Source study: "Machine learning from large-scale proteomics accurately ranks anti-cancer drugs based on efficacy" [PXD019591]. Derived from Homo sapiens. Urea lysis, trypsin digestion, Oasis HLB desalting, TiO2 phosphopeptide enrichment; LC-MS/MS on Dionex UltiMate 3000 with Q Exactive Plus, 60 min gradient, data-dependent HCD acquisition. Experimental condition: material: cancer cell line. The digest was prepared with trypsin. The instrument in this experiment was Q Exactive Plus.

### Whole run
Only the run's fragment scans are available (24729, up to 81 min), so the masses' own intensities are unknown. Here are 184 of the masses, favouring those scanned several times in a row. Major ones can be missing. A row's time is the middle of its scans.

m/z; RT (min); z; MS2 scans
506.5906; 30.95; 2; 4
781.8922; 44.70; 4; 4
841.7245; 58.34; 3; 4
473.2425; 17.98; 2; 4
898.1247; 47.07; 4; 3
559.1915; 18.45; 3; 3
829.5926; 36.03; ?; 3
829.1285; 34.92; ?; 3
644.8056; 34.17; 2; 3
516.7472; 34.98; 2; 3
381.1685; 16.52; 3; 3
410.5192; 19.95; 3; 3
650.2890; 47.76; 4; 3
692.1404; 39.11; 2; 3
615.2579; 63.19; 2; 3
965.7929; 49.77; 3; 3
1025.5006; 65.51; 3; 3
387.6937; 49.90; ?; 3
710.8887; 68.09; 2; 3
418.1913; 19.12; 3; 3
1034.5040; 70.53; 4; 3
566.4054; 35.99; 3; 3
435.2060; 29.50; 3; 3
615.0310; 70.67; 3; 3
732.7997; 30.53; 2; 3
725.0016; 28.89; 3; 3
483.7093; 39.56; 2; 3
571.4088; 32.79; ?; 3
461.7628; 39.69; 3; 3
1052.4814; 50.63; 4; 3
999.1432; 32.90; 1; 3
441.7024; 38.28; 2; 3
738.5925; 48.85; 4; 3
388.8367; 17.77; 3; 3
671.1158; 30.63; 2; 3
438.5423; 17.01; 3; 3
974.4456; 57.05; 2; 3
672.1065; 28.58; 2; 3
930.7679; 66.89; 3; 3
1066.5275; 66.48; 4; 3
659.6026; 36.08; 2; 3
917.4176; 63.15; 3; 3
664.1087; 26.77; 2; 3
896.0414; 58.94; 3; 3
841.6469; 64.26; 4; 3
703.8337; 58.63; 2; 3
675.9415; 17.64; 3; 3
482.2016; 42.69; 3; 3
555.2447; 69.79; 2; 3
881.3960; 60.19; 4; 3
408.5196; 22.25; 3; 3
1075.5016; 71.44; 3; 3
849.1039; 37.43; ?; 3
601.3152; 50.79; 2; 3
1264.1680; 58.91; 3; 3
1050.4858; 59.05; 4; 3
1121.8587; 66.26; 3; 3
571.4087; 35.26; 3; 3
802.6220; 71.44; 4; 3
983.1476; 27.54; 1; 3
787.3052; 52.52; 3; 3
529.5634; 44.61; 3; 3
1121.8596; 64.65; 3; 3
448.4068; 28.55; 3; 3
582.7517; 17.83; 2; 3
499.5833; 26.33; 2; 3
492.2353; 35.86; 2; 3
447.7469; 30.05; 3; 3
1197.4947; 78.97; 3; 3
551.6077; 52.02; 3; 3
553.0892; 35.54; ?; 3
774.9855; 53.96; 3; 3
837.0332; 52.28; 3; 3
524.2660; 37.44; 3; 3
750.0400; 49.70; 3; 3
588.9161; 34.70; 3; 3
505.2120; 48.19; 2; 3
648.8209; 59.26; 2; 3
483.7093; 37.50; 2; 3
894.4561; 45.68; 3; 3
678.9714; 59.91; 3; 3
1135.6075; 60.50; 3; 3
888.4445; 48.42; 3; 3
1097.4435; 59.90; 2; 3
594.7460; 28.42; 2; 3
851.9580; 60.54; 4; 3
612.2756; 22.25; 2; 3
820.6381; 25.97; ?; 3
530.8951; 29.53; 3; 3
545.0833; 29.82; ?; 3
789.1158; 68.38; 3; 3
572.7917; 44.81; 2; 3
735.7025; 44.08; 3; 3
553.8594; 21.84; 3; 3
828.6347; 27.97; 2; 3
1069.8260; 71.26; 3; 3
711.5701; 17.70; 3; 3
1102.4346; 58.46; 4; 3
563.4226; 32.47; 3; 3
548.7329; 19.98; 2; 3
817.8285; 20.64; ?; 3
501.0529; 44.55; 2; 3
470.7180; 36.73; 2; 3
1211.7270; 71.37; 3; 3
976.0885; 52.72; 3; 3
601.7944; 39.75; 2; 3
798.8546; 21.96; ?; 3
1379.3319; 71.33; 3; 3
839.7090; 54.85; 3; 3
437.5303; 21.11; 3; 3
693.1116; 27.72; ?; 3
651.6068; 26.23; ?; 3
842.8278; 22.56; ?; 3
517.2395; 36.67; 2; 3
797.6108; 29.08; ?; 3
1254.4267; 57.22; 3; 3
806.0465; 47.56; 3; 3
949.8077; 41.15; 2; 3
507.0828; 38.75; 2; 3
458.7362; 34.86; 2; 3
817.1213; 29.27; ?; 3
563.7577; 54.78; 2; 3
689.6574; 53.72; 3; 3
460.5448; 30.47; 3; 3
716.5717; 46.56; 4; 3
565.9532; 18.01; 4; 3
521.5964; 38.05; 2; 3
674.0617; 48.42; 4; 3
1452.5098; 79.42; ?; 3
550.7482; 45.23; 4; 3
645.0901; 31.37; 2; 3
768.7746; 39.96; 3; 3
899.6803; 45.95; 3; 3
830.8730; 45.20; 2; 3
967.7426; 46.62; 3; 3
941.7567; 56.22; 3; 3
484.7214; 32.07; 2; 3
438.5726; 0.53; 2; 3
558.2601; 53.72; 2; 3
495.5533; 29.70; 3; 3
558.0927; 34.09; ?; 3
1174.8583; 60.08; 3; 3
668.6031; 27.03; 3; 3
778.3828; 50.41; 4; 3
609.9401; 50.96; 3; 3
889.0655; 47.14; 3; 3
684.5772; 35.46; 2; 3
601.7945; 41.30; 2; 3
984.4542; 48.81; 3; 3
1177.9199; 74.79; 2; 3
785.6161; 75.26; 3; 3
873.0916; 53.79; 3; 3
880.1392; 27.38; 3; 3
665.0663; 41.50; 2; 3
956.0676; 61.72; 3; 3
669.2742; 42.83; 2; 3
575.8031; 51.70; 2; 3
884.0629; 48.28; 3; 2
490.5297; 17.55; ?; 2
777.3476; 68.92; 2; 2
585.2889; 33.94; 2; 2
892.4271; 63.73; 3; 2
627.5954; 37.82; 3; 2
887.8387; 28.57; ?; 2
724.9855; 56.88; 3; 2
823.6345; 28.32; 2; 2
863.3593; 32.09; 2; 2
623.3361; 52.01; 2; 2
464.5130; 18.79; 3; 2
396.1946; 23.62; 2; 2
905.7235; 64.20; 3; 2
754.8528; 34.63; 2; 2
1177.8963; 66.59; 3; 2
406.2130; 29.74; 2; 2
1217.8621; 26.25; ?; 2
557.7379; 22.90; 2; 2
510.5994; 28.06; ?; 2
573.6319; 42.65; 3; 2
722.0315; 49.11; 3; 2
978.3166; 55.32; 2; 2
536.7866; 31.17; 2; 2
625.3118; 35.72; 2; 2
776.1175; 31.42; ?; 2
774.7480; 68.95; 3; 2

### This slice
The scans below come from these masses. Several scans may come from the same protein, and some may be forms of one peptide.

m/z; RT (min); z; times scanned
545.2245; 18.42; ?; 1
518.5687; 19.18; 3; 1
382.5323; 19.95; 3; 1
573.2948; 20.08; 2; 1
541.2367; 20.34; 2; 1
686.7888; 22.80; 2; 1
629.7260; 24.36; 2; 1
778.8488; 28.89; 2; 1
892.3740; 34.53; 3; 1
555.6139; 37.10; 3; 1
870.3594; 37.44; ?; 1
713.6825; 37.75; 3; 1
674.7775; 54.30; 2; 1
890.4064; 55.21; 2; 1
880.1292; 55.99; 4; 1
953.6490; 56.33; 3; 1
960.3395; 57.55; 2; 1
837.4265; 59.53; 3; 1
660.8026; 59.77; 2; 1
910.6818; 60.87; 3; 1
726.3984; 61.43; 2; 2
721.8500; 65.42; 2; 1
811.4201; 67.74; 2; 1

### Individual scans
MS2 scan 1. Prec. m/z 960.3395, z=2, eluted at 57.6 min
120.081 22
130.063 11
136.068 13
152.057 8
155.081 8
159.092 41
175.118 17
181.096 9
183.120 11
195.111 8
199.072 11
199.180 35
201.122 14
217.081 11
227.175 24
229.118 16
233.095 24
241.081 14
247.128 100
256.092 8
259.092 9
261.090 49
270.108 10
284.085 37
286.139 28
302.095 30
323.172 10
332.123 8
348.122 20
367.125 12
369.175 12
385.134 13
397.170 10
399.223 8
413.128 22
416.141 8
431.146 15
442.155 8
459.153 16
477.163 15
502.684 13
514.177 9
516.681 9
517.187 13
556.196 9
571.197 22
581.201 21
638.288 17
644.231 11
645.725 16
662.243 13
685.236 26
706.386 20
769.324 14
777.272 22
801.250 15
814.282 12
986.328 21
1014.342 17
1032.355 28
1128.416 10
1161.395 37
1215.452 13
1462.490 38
Peak annotations: 247.128 [y2], 261.090 [b2], 348.122 [b3], 477.163 [b4], 662.243 [b7], 777.272 [b8], 229.118 [y2-18], 459.153 [b4-18], 644.231 [b7-18], 1032.355 [b11-98], 1161.395 [b12-98], 1462.490 [b15-98], 233.095 [a2], 286.139 [internal-GDL], 302.095 [internal-ADD], 399.223 [internal-GDLL]
Peptide: MESEGGADDS(+79.97)AEEGDLLD
Confidence: 99%
Protein: Heterogeneous nuclear ribonucleoproteins C1/C2 (HNRNPC, P07910)

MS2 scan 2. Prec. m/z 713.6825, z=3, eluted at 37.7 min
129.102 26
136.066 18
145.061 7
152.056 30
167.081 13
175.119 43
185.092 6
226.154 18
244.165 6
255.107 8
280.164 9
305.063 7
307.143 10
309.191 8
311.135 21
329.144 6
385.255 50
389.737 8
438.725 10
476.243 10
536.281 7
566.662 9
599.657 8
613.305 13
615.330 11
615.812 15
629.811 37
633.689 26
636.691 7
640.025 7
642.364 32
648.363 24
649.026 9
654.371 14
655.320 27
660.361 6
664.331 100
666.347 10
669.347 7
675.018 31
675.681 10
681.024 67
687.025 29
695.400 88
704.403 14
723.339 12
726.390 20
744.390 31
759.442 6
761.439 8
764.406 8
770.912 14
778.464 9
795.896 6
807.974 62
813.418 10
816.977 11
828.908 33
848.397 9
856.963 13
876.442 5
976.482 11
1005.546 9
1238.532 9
Peak annotations: 175.119 [y1], 385.255 [y3], 876.442 [y7], 438.725 [y7^2+], 744.390 [y13^2+], 856.963 [y15^2+], 145.061 [b2], 848.397 [b8], 778.464 [y7-98], 389.737 [y7-98^2+], 695.400 [y13-98^2+], 759.442 [y14-98^2+], 807.974 [y15-98^2+], 329.144 [b4-98], 828.908 [b16-98^2+], 681.024 [precursor-98^3+]
Peptide: SGTT(+79.97)PKPVINSTPGRT(+79.97)PLR
Confidence: 75%
Close rivals: SGT(+79.97)TPKPVINSTPGRT(+79.97)PLR [15%]; S(+79.97)GTTPKPVINSTPGRT(+79.97)PLR [5%]
Protein: Cell division cycle 5-like protein (CDC5L, Q99459)

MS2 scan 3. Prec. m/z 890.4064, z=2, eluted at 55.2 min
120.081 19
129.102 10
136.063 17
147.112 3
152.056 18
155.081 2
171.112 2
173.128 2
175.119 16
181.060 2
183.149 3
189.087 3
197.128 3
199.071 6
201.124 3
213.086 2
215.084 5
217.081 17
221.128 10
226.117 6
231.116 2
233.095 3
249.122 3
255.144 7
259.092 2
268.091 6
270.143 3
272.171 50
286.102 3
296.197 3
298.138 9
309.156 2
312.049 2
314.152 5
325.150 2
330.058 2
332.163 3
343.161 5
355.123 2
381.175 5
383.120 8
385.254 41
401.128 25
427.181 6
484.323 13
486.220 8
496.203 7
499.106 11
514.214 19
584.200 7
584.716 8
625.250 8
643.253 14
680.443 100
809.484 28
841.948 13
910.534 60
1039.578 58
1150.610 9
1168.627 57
Peak annotations: 175.119 [y1], 272.171 [y2], 385.254 [y3], 484.323 [y4], 680.443 [y6], 809.484 [y7], 910.534 [y8], 1039.578 [y9], 1168.627 [y10], 217.081 [b2], 499.106 [b4], 255.144 [y2-17], 1150.610 [y10-18], 199.071 [b2-18], 286.102 [b3-98], 401.128 [b4-98], 514.214 [b5-98], 643.253 [b6-98], 189.087 [a2], 197.128 [internal-PV], 259.092 [internal-EE], 296.197 [internal-PVV]
Peptide: SES(+79.97)DLEETEPVVIPR
Confidence: 95%
Protein: DNA topoisomerase 2-beta (TOP2B, Q02880)

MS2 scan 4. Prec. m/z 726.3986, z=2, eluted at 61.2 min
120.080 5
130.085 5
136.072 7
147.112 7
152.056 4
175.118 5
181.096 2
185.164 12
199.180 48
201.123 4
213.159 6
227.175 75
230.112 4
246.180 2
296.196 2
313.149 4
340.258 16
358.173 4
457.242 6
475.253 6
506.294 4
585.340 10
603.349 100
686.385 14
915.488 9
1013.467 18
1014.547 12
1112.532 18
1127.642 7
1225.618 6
Peak annotations: 147.112 [y1], 246.180 [y2], 506.294 [y4], 603.349 [y5], 1013.467 [y8], 1112.532 [y9], 1225.618 [y10], 227.175 [b2], 340.258 [b3], 130.085 [y1-17], 686.385 [y6-98], 915.488 [y8-98], 1127.642 [y10-98], 199.180 [a2], 185.164 [internal-IV-28], 201.123 [internal-VT], 213.159 [internal-IV], 230.112 [internal-TQ], 358.173 [internal-PPY], 457.242 [internal-PPYV]
Peptide: ILIVTQT(+79.97)PPYVK
Confidence: 95%
Protein: La-related protein 1B (LARP1B, Q659C4)

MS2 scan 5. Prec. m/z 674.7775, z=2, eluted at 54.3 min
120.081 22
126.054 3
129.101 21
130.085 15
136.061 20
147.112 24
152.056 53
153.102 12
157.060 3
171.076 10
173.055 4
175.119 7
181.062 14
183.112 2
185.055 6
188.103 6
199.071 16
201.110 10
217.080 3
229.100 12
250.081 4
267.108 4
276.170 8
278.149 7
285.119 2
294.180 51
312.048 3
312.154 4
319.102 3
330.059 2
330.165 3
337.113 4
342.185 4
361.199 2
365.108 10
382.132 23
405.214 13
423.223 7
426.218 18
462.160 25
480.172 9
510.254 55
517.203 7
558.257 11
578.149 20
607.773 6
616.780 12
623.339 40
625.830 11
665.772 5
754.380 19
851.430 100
Peak annotations: 147.112 [y1], 294.180 [y2], 423.223 [y3], 510.254 [y4], 623.339 [y5], 754.380 [y6], 851.430 [y7], 426.218 [y7^2+], 129.101 [y1-18], 130.085 [y1-17], 276.170 [y2-18], 405.214 [y3-18], 199.071 [b2-17], 285.119 [b3-98], 578.149 [b5-17], 188.103 [a2], 665.772 [precursor-18^2+], 217.080 [internal-SE], 229.100 [internal-PM], 312.154 [internal-LSE-18], 330.165 [internal-LSE], 342.185 [internal-PML], 558.257 [internal-PMLSE], 120.081 [Imm-F]
Peptide: QSS(+79.97)DPMLSEFK
Confidence: 85%
Close rivals: QS(+79.97)SDPMLSEFK [10%]
Protein: Rho guanine nucleotide exchange factor 1 (ARHGEF1, Q92888)

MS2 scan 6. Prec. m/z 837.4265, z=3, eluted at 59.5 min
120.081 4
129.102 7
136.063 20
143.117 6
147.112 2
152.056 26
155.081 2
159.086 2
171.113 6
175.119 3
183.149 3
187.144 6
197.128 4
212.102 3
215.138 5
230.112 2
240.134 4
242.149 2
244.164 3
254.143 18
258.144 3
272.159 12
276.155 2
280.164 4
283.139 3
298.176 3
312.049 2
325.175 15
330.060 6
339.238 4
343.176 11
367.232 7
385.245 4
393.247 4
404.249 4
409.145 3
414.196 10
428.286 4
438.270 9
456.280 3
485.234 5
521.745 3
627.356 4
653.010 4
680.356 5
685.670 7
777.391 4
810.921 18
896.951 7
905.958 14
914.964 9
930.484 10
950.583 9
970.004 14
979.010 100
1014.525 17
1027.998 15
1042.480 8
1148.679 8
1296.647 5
Peak annotations: 147.112 [y1], 276.155 [y2], 404.249 [y3], 680.356 [y5], 1296.647 [y11], 810.921 [y14^2+], 1027.998 [y18^2+], 171.113 [b2], 272.159 [b3], 385.245 [b4], 456.280 [b5], 129.102 [y1-18], 258.144 [y2-18], 930.484 [y17-98^2+], 979.010 [y18-98^2+], 1014.525 [y19-98^2+], 367.232 [b4-18], 438.270 [b5-18], 143.117 [a2], 244.164 [a3], 428.286 [a5], 155.081 [internal-PG], 187.144 [internal-LT-28], 197.128 [internal-LT-18], 215.138 [internal-LT], 120.081 [Imm-F]
Peptide: GLTLAPGLS(+79.97)PARPLFGSDFEKEK
Confidence: 99%
Protein: Interferon regulatory factor 2-binding protein 1 (IRF2BP1, Q8IU81)

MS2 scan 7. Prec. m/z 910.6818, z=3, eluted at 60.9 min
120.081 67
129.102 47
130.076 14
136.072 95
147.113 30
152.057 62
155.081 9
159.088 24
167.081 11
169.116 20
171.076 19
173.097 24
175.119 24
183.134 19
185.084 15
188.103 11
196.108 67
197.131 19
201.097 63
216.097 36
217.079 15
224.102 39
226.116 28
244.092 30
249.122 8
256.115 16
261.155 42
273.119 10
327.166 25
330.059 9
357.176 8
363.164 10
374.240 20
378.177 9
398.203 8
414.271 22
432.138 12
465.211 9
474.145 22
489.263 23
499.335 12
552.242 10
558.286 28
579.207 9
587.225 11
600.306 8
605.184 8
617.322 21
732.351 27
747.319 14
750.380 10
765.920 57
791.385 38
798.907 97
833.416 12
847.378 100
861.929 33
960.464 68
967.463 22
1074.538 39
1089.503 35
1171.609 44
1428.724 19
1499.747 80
Peak annotations: 147.113 [y1], 261.155 [y2], 374.240 [y3], 489.263 [y4], 617.322 [y5], 732.351 [y6], 847.378 [y7], 960.464 [y8], 1089.503 [y9], 216.097 [b2], 363.164 [b3], 129.102 [y1-18], 188.103 [a2], 357.176 [internal-QDL], 432.138 [internal-SDND], 474.145 [internal-DDQD], 120.081 [Imm-F]
Peptide: NTFT(+79.97)DWSDNDSDYEIDDQDLNK
Confidence: 35%
Close rivals: NTFTDWSDNDS(+79.97)DYEIDDQDLNK [30%]; NTFTDWS(+79.97)DNDSDYEIDDQDLNK [20%]; NTFTDWSDNDSDY(+79.97)EIDDQDLNK [10%]
Protein: La-related protein 1B (LARP1B, Q659C4)

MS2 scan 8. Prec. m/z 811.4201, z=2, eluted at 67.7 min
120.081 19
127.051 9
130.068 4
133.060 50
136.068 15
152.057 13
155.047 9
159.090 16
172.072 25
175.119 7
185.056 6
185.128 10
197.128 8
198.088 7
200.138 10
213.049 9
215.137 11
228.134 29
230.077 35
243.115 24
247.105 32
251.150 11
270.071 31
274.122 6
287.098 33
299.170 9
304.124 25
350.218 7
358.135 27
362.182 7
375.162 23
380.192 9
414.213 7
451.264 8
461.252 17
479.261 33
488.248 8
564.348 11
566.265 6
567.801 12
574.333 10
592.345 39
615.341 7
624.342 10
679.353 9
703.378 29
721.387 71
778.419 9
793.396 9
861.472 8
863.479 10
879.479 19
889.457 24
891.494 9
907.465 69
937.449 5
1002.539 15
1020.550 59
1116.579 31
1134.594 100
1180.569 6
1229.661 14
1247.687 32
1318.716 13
Peak annotations: 133.060 [y1], 247.105 [y2], 304.124 [y3], 375.162 [y4], 488.248 [y5], 479.261 [b4], 592.345 [b5], 721.387 [b6], 907.465 [b7], 1020.550 [b8], 1134.594 [b9], 567.801 [b9^2+], 1247.687 [b10], 624.342 [b10^2+], 1318.716 [b11], 230.077 [y2-17], 287.098 [y3-17], 358.135 [y4-17], 461.252 [b4-18], 574.333 [b5-18], 703.378 [b6-18], 889.457 [b7-18], 1002.539 [b8-18], 1116.579 [b9-18], 1229.661 [b10-18], 615.341 [b10-18^2+], 215.137 [a2], 451.264 [a4], 564.348 [a5], 172.072 [internal-GN], 185.128 [internal-LA], 200.138 [internal-LN-28], 228.134 [internal-LN], 251.150 [internal-HL], 299.170 [internal-NLA], 350.218 [internal-LVH], 362.182 [internal-HLE-18], 380.192 [internal-HLE], 414.213 [internal-WLN], 159.090 [Imm-W]
Peptide: ELVHLEWLNLAGNN
Confidence: 95%
Protein: Centrosomal protein of 97 kDa (CEP97, Q8IW35)

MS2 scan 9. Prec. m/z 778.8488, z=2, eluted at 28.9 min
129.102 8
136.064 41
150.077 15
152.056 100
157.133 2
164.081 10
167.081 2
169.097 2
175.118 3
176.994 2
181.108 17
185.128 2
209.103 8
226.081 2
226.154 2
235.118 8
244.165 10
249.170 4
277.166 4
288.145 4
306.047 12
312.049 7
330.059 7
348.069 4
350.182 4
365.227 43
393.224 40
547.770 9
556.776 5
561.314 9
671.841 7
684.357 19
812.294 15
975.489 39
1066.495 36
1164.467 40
Peak annotations: 244.165 [y2], 812.294 [y7], 1164.467 [y11], 185.128 [b2], 393.224 [b4], 561.314 [b6], 129.102 [y1-18], 226.154 [y2-18], 1066.495 [y11-98], 157.133 [a2], 365.227 [a4]
Peptide: ALAHPAPSPGSC(+57.02)S(+79.97)PK
Confidence: 55%
Close rivals: ALAHPAPSPGS(+79.97)C(+57.02)SPK [25%]; ALAHPAPS(+79.97)PGSC(+57.02)SPK [5%]
Protein: mRNA decay activator protein ZFP36L2 (ZFP36L2, P47974)

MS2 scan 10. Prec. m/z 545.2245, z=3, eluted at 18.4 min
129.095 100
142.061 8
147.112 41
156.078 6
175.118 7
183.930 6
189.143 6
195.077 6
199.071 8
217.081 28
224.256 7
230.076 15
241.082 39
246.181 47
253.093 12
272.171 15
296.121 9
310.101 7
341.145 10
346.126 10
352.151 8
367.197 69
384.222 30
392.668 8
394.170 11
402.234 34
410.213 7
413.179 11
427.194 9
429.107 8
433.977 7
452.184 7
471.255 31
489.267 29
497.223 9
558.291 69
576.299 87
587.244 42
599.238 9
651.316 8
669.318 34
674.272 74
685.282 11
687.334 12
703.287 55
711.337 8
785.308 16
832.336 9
Peak annotations: 147.112 [y1], 246.181 [y2], 413.179 [y3], 587.244 [y5], 674.272 [y6], 230.076 [b2], 703.287 [b6], 352.151 [b6^2+], 832.336 [b7], 402.234 [y4-98], 489.267 [y5-98], 576.299 [y6-98], 785.308 [y7-17], 392.668 [y7-18^2+], 341.145 [b3-17], 427.194 [b4-18], 685.282 [b6-18], 199.071 [internal-SE-18], 217.081 [internal-SE], 346.126 [internal-SEE]
Peptide: NDKSEEEQSSSS(+79.97)VK
Confidence: 90%
Close rivals: NDKSEEEQSSS(+79.97)SVK [10%]
Protein: Heterogeneous nuclear ribonucleoproteins C1/C2 (HNRNPC, P07910)

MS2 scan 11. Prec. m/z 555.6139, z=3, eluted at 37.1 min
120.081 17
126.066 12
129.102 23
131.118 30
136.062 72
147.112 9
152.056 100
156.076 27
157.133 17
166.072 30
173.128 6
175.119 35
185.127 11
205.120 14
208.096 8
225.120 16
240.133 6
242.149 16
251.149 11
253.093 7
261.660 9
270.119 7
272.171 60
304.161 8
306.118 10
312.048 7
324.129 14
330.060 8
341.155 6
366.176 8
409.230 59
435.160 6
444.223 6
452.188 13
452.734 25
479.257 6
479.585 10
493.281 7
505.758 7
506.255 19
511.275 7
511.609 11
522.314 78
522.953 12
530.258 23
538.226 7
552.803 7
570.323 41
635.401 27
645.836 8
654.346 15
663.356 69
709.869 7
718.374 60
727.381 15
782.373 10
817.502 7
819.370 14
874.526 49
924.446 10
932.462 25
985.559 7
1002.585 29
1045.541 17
Peak annotations: 175.119 [y1], 272.171 [y2], 409.230 [y3], 205.120 [y3^2+], 522.314 [y4], 261.660 [y4^2+], 635.401 [y5], 242.149 [b2], 817.502 [y7-98], 874.526 [y8-98], 1002.585 [y9-98], 570.323 [y10-98^2+], 663.356 [y12-98^2+], 727.381 [y13-98^2+], 225.120 [b2-17], 819.370 [b8-98], 932.462 [b9-98], 1045.541 [b10-98], 522.953 [precursor-98^3+], 251.149 [internal-IH], 306.118 [internal-GEH-18], 324.129 [internal-GEH], 452.188 [internal-QGEH]
Peptide: LQGEHQGS(+79.97)LIIHPR
Confidence: 99%
Protein: Protein-tyrosine kinase 2-beta (PTK2B, Q14289)

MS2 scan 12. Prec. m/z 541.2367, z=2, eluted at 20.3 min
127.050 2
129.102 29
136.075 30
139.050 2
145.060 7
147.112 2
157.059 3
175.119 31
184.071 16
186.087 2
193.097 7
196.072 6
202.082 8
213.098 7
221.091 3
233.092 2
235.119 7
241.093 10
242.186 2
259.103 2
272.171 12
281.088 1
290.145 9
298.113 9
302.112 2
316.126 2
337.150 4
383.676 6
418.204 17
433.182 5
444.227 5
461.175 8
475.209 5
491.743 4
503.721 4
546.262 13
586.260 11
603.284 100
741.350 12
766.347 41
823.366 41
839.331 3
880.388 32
Peak annotations: nothing assigned
Peptide: unidentified

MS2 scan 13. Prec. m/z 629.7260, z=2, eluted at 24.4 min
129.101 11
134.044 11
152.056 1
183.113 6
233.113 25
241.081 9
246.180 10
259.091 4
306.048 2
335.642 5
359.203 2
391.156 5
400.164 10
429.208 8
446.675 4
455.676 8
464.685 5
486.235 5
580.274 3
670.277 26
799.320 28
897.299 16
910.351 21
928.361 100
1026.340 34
Peak annotations: 134.044 [y1], 233.113 [y2], 429.208 [b5], 486.235 [b6], 897.299 [b9], 1026.340 [b10], 670.277 [b8-98], 335.642 [b8-98^2+], 799.320 [b9-98], 400.164 [b9-98^2+], 928.361 [b10-98], 464.685 [b10-98^2+], 241.081 [internal-EE-18], 259.091 [internal-EE]
Peptide: KGAGDGS(+79.97)DEEVD
Confidence: 99%
Protein: Myosin-9 (MYH9, P35579)

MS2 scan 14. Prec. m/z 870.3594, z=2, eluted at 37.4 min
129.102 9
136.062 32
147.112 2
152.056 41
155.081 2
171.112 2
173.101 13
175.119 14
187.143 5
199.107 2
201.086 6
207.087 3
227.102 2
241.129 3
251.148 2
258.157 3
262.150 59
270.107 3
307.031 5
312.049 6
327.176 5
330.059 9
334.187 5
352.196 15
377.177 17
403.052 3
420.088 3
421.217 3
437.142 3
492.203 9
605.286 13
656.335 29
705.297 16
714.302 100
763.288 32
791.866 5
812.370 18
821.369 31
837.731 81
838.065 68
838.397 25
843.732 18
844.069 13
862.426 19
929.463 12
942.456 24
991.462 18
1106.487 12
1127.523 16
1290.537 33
Peak annotations: 175.119 [y1], 262.150 [y2], 377.177 [y3], 492.203 [y4], 605.286 [y5], 862.426 [y8], 991.462 [y9], 1106.487 [y10], 763.288 [y13^2+], 352.196 [b3], 1290.537 [y12-98], 714.302 [y13-98^2+], 334.187 [b3-18], 421.217 [b4-98], 187.143 [a2], 821.369 [precursor-98^2+], 251.148 [internal-LH], 420.088 [internal-HS(+79.97)D]
Peptide: TLHS(+79.97)DDEGTVLDDSR
Confidence: 99%
Protein: AH receptor-interacting protein (AIP, O00170)

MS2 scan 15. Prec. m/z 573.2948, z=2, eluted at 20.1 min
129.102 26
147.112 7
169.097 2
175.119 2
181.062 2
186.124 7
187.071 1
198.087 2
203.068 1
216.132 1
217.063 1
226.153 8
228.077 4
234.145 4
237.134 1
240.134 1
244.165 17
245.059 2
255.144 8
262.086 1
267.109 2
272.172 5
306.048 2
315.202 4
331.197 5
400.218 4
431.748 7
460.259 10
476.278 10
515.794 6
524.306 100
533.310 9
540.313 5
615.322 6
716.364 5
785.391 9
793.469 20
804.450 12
Peak annotations: 147.112 [y1], 244.165 [y2], 315.202 [y3], 540.313 [y5], 793.469 [y7], 186.124 [b2], 129.102 [y1-18], 226.153 [y2-18], 431.748 [y8-98^2+], 460.259 [y9-98^2+], 169.097 [b2-17], 255.144 [b3-98], 804.450 [b8-98], 524.306 [precursor-98^2+]
Peptide: KGS(+79.97)PRPQAPK
Confidence: 99%
Protein: Nucleolar and coiled-body phosphoprotein 1 (NOLC1, Q14978)

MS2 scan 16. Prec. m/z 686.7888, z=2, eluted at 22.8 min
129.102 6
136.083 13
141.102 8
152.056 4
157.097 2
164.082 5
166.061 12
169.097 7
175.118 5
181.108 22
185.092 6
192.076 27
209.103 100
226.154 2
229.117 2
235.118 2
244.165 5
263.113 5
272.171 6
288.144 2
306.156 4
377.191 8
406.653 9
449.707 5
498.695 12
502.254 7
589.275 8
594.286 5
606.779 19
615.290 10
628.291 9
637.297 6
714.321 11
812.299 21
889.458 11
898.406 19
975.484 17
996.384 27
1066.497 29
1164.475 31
Peak annotations: 244.165 [y2], 812.299 [y7], 406.653 [y7^2+], 996.384 [y9], 498.695 [y9^2+], 1164.475 [y11], 209.103 [b2], 306.156 [b3], 377.191 [b4], 129.102 [y1-18], 226.154 [y2-18], 714.321 [y7-98], 898.406 [y9-98], 449.707 [y9-98^2+], 1066.497 [y11-98], 288.144 [b3-18], 181.108 [a2], 141.102 [internal-PA-28], 157.097 [internal-PS-28], 169.097 [internal-PA], 185.092 [internal-PS], 235.118 [internal-HP]
Peptide: AHPAPSPGSC(+57.02)S(+79.97)PK
Confidence: 80%
Close rivals: AHPAPSPGS(+79.97)C(+57.02)SPK [10%]
Protein: mRNA decay activator protein ZFP36L2 (ZFP36L2, P47974)

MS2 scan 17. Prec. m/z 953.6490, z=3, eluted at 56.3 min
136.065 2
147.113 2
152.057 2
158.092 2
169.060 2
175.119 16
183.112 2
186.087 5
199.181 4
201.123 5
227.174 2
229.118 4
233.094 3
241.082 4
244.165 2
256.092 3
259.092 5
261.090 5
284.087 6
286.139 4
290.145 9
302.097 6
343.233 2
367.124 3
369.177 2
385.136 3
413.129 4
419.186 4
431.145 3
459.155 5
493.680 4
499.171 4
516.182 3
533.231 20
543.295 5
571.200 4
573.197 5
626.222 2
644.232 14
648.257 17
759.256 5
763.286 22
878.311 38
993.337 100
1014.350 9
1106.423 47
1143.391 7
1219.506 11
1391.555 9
Peak annotations: 175.119 [y1], 290.145 [y2], 419.186 [y3], 533.231 [y4], 648.257 [y5], 763.286 [y6], 878.311 [y7], 993.337 [y8], 1106.423 [y9], 1219.506 [y10], 1391.555 [y12], 261.090 [b2], 158.092 [y1-17], 431.145 [y7-17^2+], 1143.391 [y21-17^2+], 459.155 [b4-98], 573.197 [b6-98], 644.232 [b7-98], 759.256 [b8-98], 233.094 [a2], 186.087 [internal-GGA], 199.181 [internal-LL-28], 201.123 [internal-DL-28], 227.174 [internal-LL], 229.118 [internal-DL], 241.082 [internal-EE-18], 259.092 [internal-EE], 286.139 [internal-GDL], 302.097 [internal-ADD]
Peptide: MES(+79.97)EGGADDS(+79.97)AEEGDLLDDDDNEDR
Confidence: 99%
Protein: Heterogeneous nuclear ribonucleoproteins C1/C2 (HNRNPC, P07910)

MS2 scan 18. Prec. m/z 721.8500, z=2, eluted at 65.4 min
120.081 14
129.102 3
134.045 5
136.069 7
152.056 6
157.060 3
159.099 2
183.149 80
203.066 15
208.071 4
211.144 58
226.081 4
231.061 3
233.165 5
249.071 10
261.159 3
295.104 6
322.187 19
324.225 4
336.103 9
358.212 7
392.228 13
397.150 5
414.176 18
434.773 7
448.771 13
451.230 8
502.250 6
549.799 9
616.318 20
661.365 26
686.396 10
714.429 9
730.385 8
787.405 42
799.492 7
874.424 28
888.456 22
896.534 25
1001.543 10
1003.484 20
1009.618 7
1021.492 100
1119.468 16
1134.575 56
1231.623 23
Peak annotations: 134.045 [y1], 249.071 [y2], 336.103 [y3], 1119.468 [y9], 211.144 [b2], 324.225 [b3], 714.429 [b6], 231.061 [y2-18], 874.424 [y8-98], 1021.492 [y9-98], 1134.575 [y10-98], 1231.623 [y11-98], 616.318 [y11-98^2+], 896.534 [b8-98], 448.771 [b8-98^2+], 1009.618 [b9-98], 183.149 [a2], 203.066 [internal-SD], 233.165 [internal-IF-28], 261.159 [internal-IF], 358.212 [internal-PIF], 120.081 [Imm-F]
Peptide: LPIFSRLS(+79.97)ISDD
Confidence: 98%
Protein: mRNA decay activator protein ZFP36L2 (ZFP36L2, P47974) (or a close relative)

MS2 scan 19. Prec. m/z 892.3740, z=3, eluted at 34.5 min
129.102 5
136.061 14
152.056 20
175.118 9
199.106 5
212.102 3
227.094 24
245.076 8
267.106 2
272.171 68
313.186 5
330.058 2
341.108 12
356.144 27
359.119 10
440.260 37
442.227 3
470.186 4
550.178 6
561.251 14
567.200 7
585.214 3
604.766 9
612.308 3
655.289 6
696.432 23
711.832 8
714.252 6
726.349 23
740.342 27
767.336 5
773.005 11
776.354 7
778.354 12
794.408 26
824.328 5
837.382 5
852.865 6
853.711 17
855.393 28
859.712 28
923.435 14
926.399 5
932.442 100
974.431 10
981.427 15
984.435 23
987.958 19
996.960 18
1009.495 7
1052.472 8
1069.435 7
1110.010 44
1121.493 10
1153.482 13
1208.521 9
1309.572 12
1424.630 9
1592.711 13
Peak annotations: 175.118 [y1], 272.171 [y2], 824.328 [y8], 981.427 [y18^2+], 773.005 [y21^3+], 245.076 [b2], 359.119 [b3], 585.214 [b5], 714.252 [b6], 926.399 [b16^2+], 1069.435 [b20^2+], 440.260 [y4-98], 612.308 [y6-98], 726.349 [y8-98], 855.393 [y9-98], 984.435 [y10-98], 1121.493 [y11-98], 561.251 [y11-98^2+], 1208.521 [y12-98], 604.766 [y12-98^2+], 1309.572 [y13-98], 655.289 [y13-98^2+], 711.832 [y14-98^2+], 776.354 [y15-98^2+], 932.442 [y18-98^2+], 996.960 [y19-98^2+], 1110.010 [y21-98^2+], 341.108 [b3-18], 567.200 [b5-18], 852.865 [b15-18^2+], 1153.482 [b22-98^2+], 859.712 [precursor-98^3+], 212.102 [internal-NP], 267.106 [internal-HE], 313.186 [internal-PSK], 356.144 [internal-PEE], 442.227 [internal-EPSK], 470.186 [internal-NPEE]
Peptide: EDNPEEPSKEITSHEEGGGDVS(+79.97)PR
Confidence: 99%
Protein: Isoform 3 of Ligand-dependent corepressor (LCOR, Q96JN0-3)

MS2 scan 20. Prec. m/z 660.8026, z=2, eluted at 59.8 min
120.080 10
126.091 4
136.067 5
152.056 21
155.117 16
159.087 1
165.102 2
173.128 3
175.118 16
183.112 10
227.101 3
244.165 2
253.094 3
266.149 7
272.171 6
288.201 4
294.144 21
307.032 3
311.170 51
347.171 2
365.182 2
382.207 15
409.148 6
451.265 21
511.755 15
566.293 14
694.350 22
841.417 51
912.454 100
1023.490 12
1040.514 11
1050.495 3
Peak annotations: 175.118 [y1], 288.201 [y2], 451.265 [y3], 566.293 [y4], 694.350 [y5], 841.417 [y6], 912.454 [y7], 1040.514 [y8], 409.148 [b3], 1023.490 [y8-17], 511.755 [y8-18^2+], 183.112 [b2-98], 311.170 [b3-98], 382.207 [b4-98], 253.094 [a2], 347.171 [internal-QAF], 120.080 [Imm-F]
Peptide: S(+79.97)LQAFQDYIR
Confidence: 99%
Protein: Antiviral innate immune response receptor RIG-I (RIGI, O95786)

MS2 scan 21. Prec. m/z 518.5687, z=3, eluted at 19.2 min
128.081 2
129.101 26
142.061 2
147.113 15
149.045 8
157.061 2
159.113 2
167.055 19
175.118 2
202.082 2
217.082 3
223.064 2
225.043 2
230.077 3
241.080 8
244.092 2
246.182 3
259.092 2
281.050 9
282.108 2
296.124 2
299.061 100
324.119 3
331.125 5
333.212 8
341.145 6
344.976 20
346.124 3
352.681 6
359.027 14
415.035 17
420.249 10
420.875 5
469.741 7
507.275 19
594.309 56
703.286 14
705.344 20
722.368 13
Relative to scan 10, the neutral mass is about 79.97 Da lighter. Shared peaks include that scan's b2, b6, y1 and y2. Moved by the same mass: scan 10's y3 to 333.212, y5 to 507.275, y6 to 594.309.
Peak annotations: 147.113 [y1], 246.182 [y2], 333.212 [y3], 420.249 [y4], 507.275 [y5], 594.309 [y6], 722.368 [y7], 230.077 [b2], 703.286 [b6], 129.101 [y1-18], 705.344 [y7-17], 352.681 [y7-18^2+], 341.145 [b3-17], 202.082 [a2], 346.124 [internal-SEE]
Peptide: NDKSEEEQSSSSVK
Confidence: 99%
Protein: Heterogeneous nuclear ribonucleoproteins C1/C2 (HNRNPC, P07910)

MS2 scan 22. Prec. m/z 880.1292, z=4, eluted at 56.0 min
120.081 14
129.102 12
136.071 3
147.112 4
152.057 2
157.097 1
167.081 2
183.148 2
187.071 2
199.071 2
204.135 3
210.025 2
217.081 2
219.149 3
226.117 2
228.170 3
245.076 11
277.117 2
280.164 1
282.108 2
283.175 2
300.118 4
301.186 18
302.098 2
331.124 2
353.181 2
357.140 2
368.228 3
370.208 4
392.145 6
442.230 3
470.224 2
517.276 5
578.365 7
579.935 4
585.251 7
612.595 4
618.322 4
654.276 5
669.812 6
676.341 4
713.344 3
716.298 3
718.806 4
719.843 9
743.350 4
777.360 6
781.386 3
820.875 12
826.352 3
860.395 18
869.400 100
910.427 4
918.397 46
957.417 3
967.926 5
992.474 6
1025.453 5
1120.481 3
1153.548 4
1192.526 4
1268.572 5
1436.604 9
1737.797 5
Peak annotations: 147.112 [y1], 204.135 [y2], 301.186 [y3], 716.298 [y6], 826.352 [y14^2+], 918.397 [y16^2+], 612.595 [y16^3+], 967.926 [y17^2+], 228.170 [b2], 676.341 [b6], 1192.526 [b11], 654.276 [b12^2+], 1436.604 [b13], 718.806 [b13^2+], 129.102 [y1-18], 283.175 [y3-18], 370.208 [y4-98], 517.276 [y5-98], 618.322 [y6-98], 781.386 [y7-98], 910.427 [y8-98], 1025.453 [y9-98], 1153.548 [y10-98], 1268.572 [y11-98], 719.843 [y13-98^2+], 777.360 [y14-98^2+], 820.875 [y15-98^2+], 1737.797 [y16-98], 869.400 [y16-98^2+], 992.474 [y18-98^2+], 368.228 [b4-98], 578.365 [b6-98], 669.812 [b13-98^2+], 743.350 [b14-98^2+], 187.071 [internal-GE], 217.081 [internal-ED-28], 245.076 [internal-ED], 277.117 [internal-EF], 282.108 [internal-PSD-18], 300.118 [internal-PSD], 302.098 [internal-DGE], 331.124 [internal-TND], 357.140 [internal-PSDG], 392.145 [internal-DEF], 470.224 [internal-PSDGL], 585.251 [internal-PSDGLD], 120.081 [Imm-F]
Peptide: VKAS(+79.97)PITNDGEDEFVPSDGLDKDEYTFS(+79.97)PGK
Confidence: 98%
Protein: DNA topoisomerase 2-beta (TOP2B, Q02880)

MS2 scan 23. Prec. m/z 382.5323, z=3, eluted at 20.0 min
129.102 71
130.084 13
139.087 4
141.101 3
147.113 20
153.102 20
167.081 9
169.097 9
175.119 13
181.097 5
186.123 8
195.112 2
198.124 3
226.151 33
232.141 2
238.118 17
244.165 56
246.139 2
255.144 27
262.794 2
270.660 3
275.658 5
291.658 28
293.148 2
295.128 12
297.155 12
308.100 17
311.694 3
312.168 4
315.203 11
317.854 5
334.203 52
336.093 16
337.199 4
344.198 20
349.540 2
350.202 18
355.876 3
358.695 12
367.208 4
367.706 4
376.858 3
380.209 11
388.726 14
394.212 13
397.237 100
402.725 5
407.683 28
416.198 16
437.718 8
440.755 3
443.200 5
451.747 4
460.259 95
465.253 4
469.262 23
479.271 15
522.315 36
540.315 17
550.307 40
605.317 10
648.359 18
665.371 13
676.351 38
Same neutral mass as scan 15, at another charge and at about the same time. Shared peaks include scan 15's b2, y1, y2, y3 and y5.
Peak annotations: 147.113 [y1], 244.165 [y2], 315.203 [y3], 540.315 [y5], 270.660 [y5^2+], 397.237 [y7^2+], 186.123 [b2], 416.198 [b7^2+], 129.102 [y1-18], 130.084 [y1-17], 388.726 [y7-17^2+], 460.259 [y9-98^2+], 169.097 [b2-17], 255.144 [b3-98], 336.093 [b3-17], 295.128 [b5-17^2+], 367.208 [b7-98^2+], 407.683 [b7-17^2+], 402.725 [b8-98^2+], 443.200 [b8-17^2+], 376.858 [precursor-17^3+], 297.155 [internal-PQA], 479.271 [internal-PRPQ], 550.307 [internal-PRPQA]
Peptide: KGS(+79.97)PRPQAPK
Confidence: 99%
Protein: Nucleolar and coiled-body phosphoprotein 1 (NOLC1, Q14978)

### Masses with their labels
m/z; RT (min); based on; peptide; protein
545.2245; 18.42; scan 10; NDKSEEEQSSSS(+79.97)VK (site uncertain); HNRNPC
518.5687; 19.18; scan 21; NDKSEEEQSSSSVK; HNRNPC
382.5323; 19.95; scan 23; KGS(+79.97)PRPQAPK; NOLC1
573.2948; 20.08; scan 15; KGS(+79.97)PRPQAPK; NOLC1
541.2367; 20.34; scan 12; unlabelled; -
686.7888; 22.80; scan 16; AHPAPSPGSC(+57.02)S(+79.97)PK (site uncertain); ZFP36L2
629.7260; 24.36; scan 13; KGAGDGS(+79.97)DEEVD; MYH9
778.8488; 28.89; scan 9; ALAHPAPSPGSC(+57.02)S(+79.97)PK (site uncertain); ZFP36L2
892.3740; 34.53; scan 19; EDNPEEPSKEITSHEEGGGDVS(+79.97)PR; LCOR
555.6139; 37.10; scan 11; LQGEHQGS(+79.97)LIIHPR; PTK2B
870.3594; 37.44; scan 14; TLHS(+79.97)DDEGTVLDDSR; AIP
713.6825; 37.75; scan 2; SGTT(+79.97)PKPVINSTPGRT(+79.97)PLR (site uncertain); CDC5L
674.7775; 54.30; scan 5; QSS(+79.97)DPMLSEFK (site uncertain); ARHGEF1
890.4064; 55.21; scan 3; SES(+79.97)DLEETEPVVIPR; TOP2B
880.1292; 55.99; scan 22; VKAS(+79.97)PITNDGEDEFVPSDGLDKDEYTFS(+79.97)PGK; TOP2B
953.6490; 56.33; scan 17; MES(+79.97)EGGADDS(+79.97)AEEGDLLDDDDNEDR; HNRNPC
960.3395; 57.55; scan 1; MESEGGADDS(+79.97)AEEGDLLD; HNRNPC
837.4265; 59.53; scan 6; GLTLAPGLS(+79.97)PARPLFGSDFEKEK; IRF2BP1
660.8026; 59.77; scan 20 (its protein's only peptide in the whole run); S(+79.97)LQAFQDYIR; RIGI (rests on one peptide)
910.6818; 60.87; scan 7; NTFT(+79.97)DWSDNDSDYEIDDQDLNK (site uncertain); LARP1B
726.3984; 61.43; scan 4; ILIVTQT(+79.97)PPYVK; LARP1B
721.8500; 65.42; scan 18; LPIFSRLS(+79.97)ISDD; ZFP36L2 (or a close relative)
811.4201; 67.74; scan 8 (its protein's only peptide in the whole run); ELVHLEWLNLAGNN; CEP97 (rests on one peptide)

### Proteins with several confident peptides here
- Scans 1, 10, 17 and 21: 3 peptides of Heterogeneous nuclear ribonucleoproteins C1/C2 (HNRNPC, P07910). These scans cover residues 230-243 and 251-275 of its 306 residues.
- Scans 3 and 22: 2 peptides of DNA topoisomerase 2-beta (TOP2B, Q02880). These scans cover residues 1342-1356 and 1397-1427 of its 1626 residues.
- Scans 4 and 7: 2 peptides of La-related protein 1B (LARP1B, Q659C4). These scans cover residues 426-459 of its 914 residues.
- Scans 9, 16 and 18: 3 peptides of mRNA decay activator protein ZFP36L2 (ZFP36L2, P47974). These scans cover residues 63-77 and 483-494 of its 494 residues. 1 of the peptides could also come from a close relative.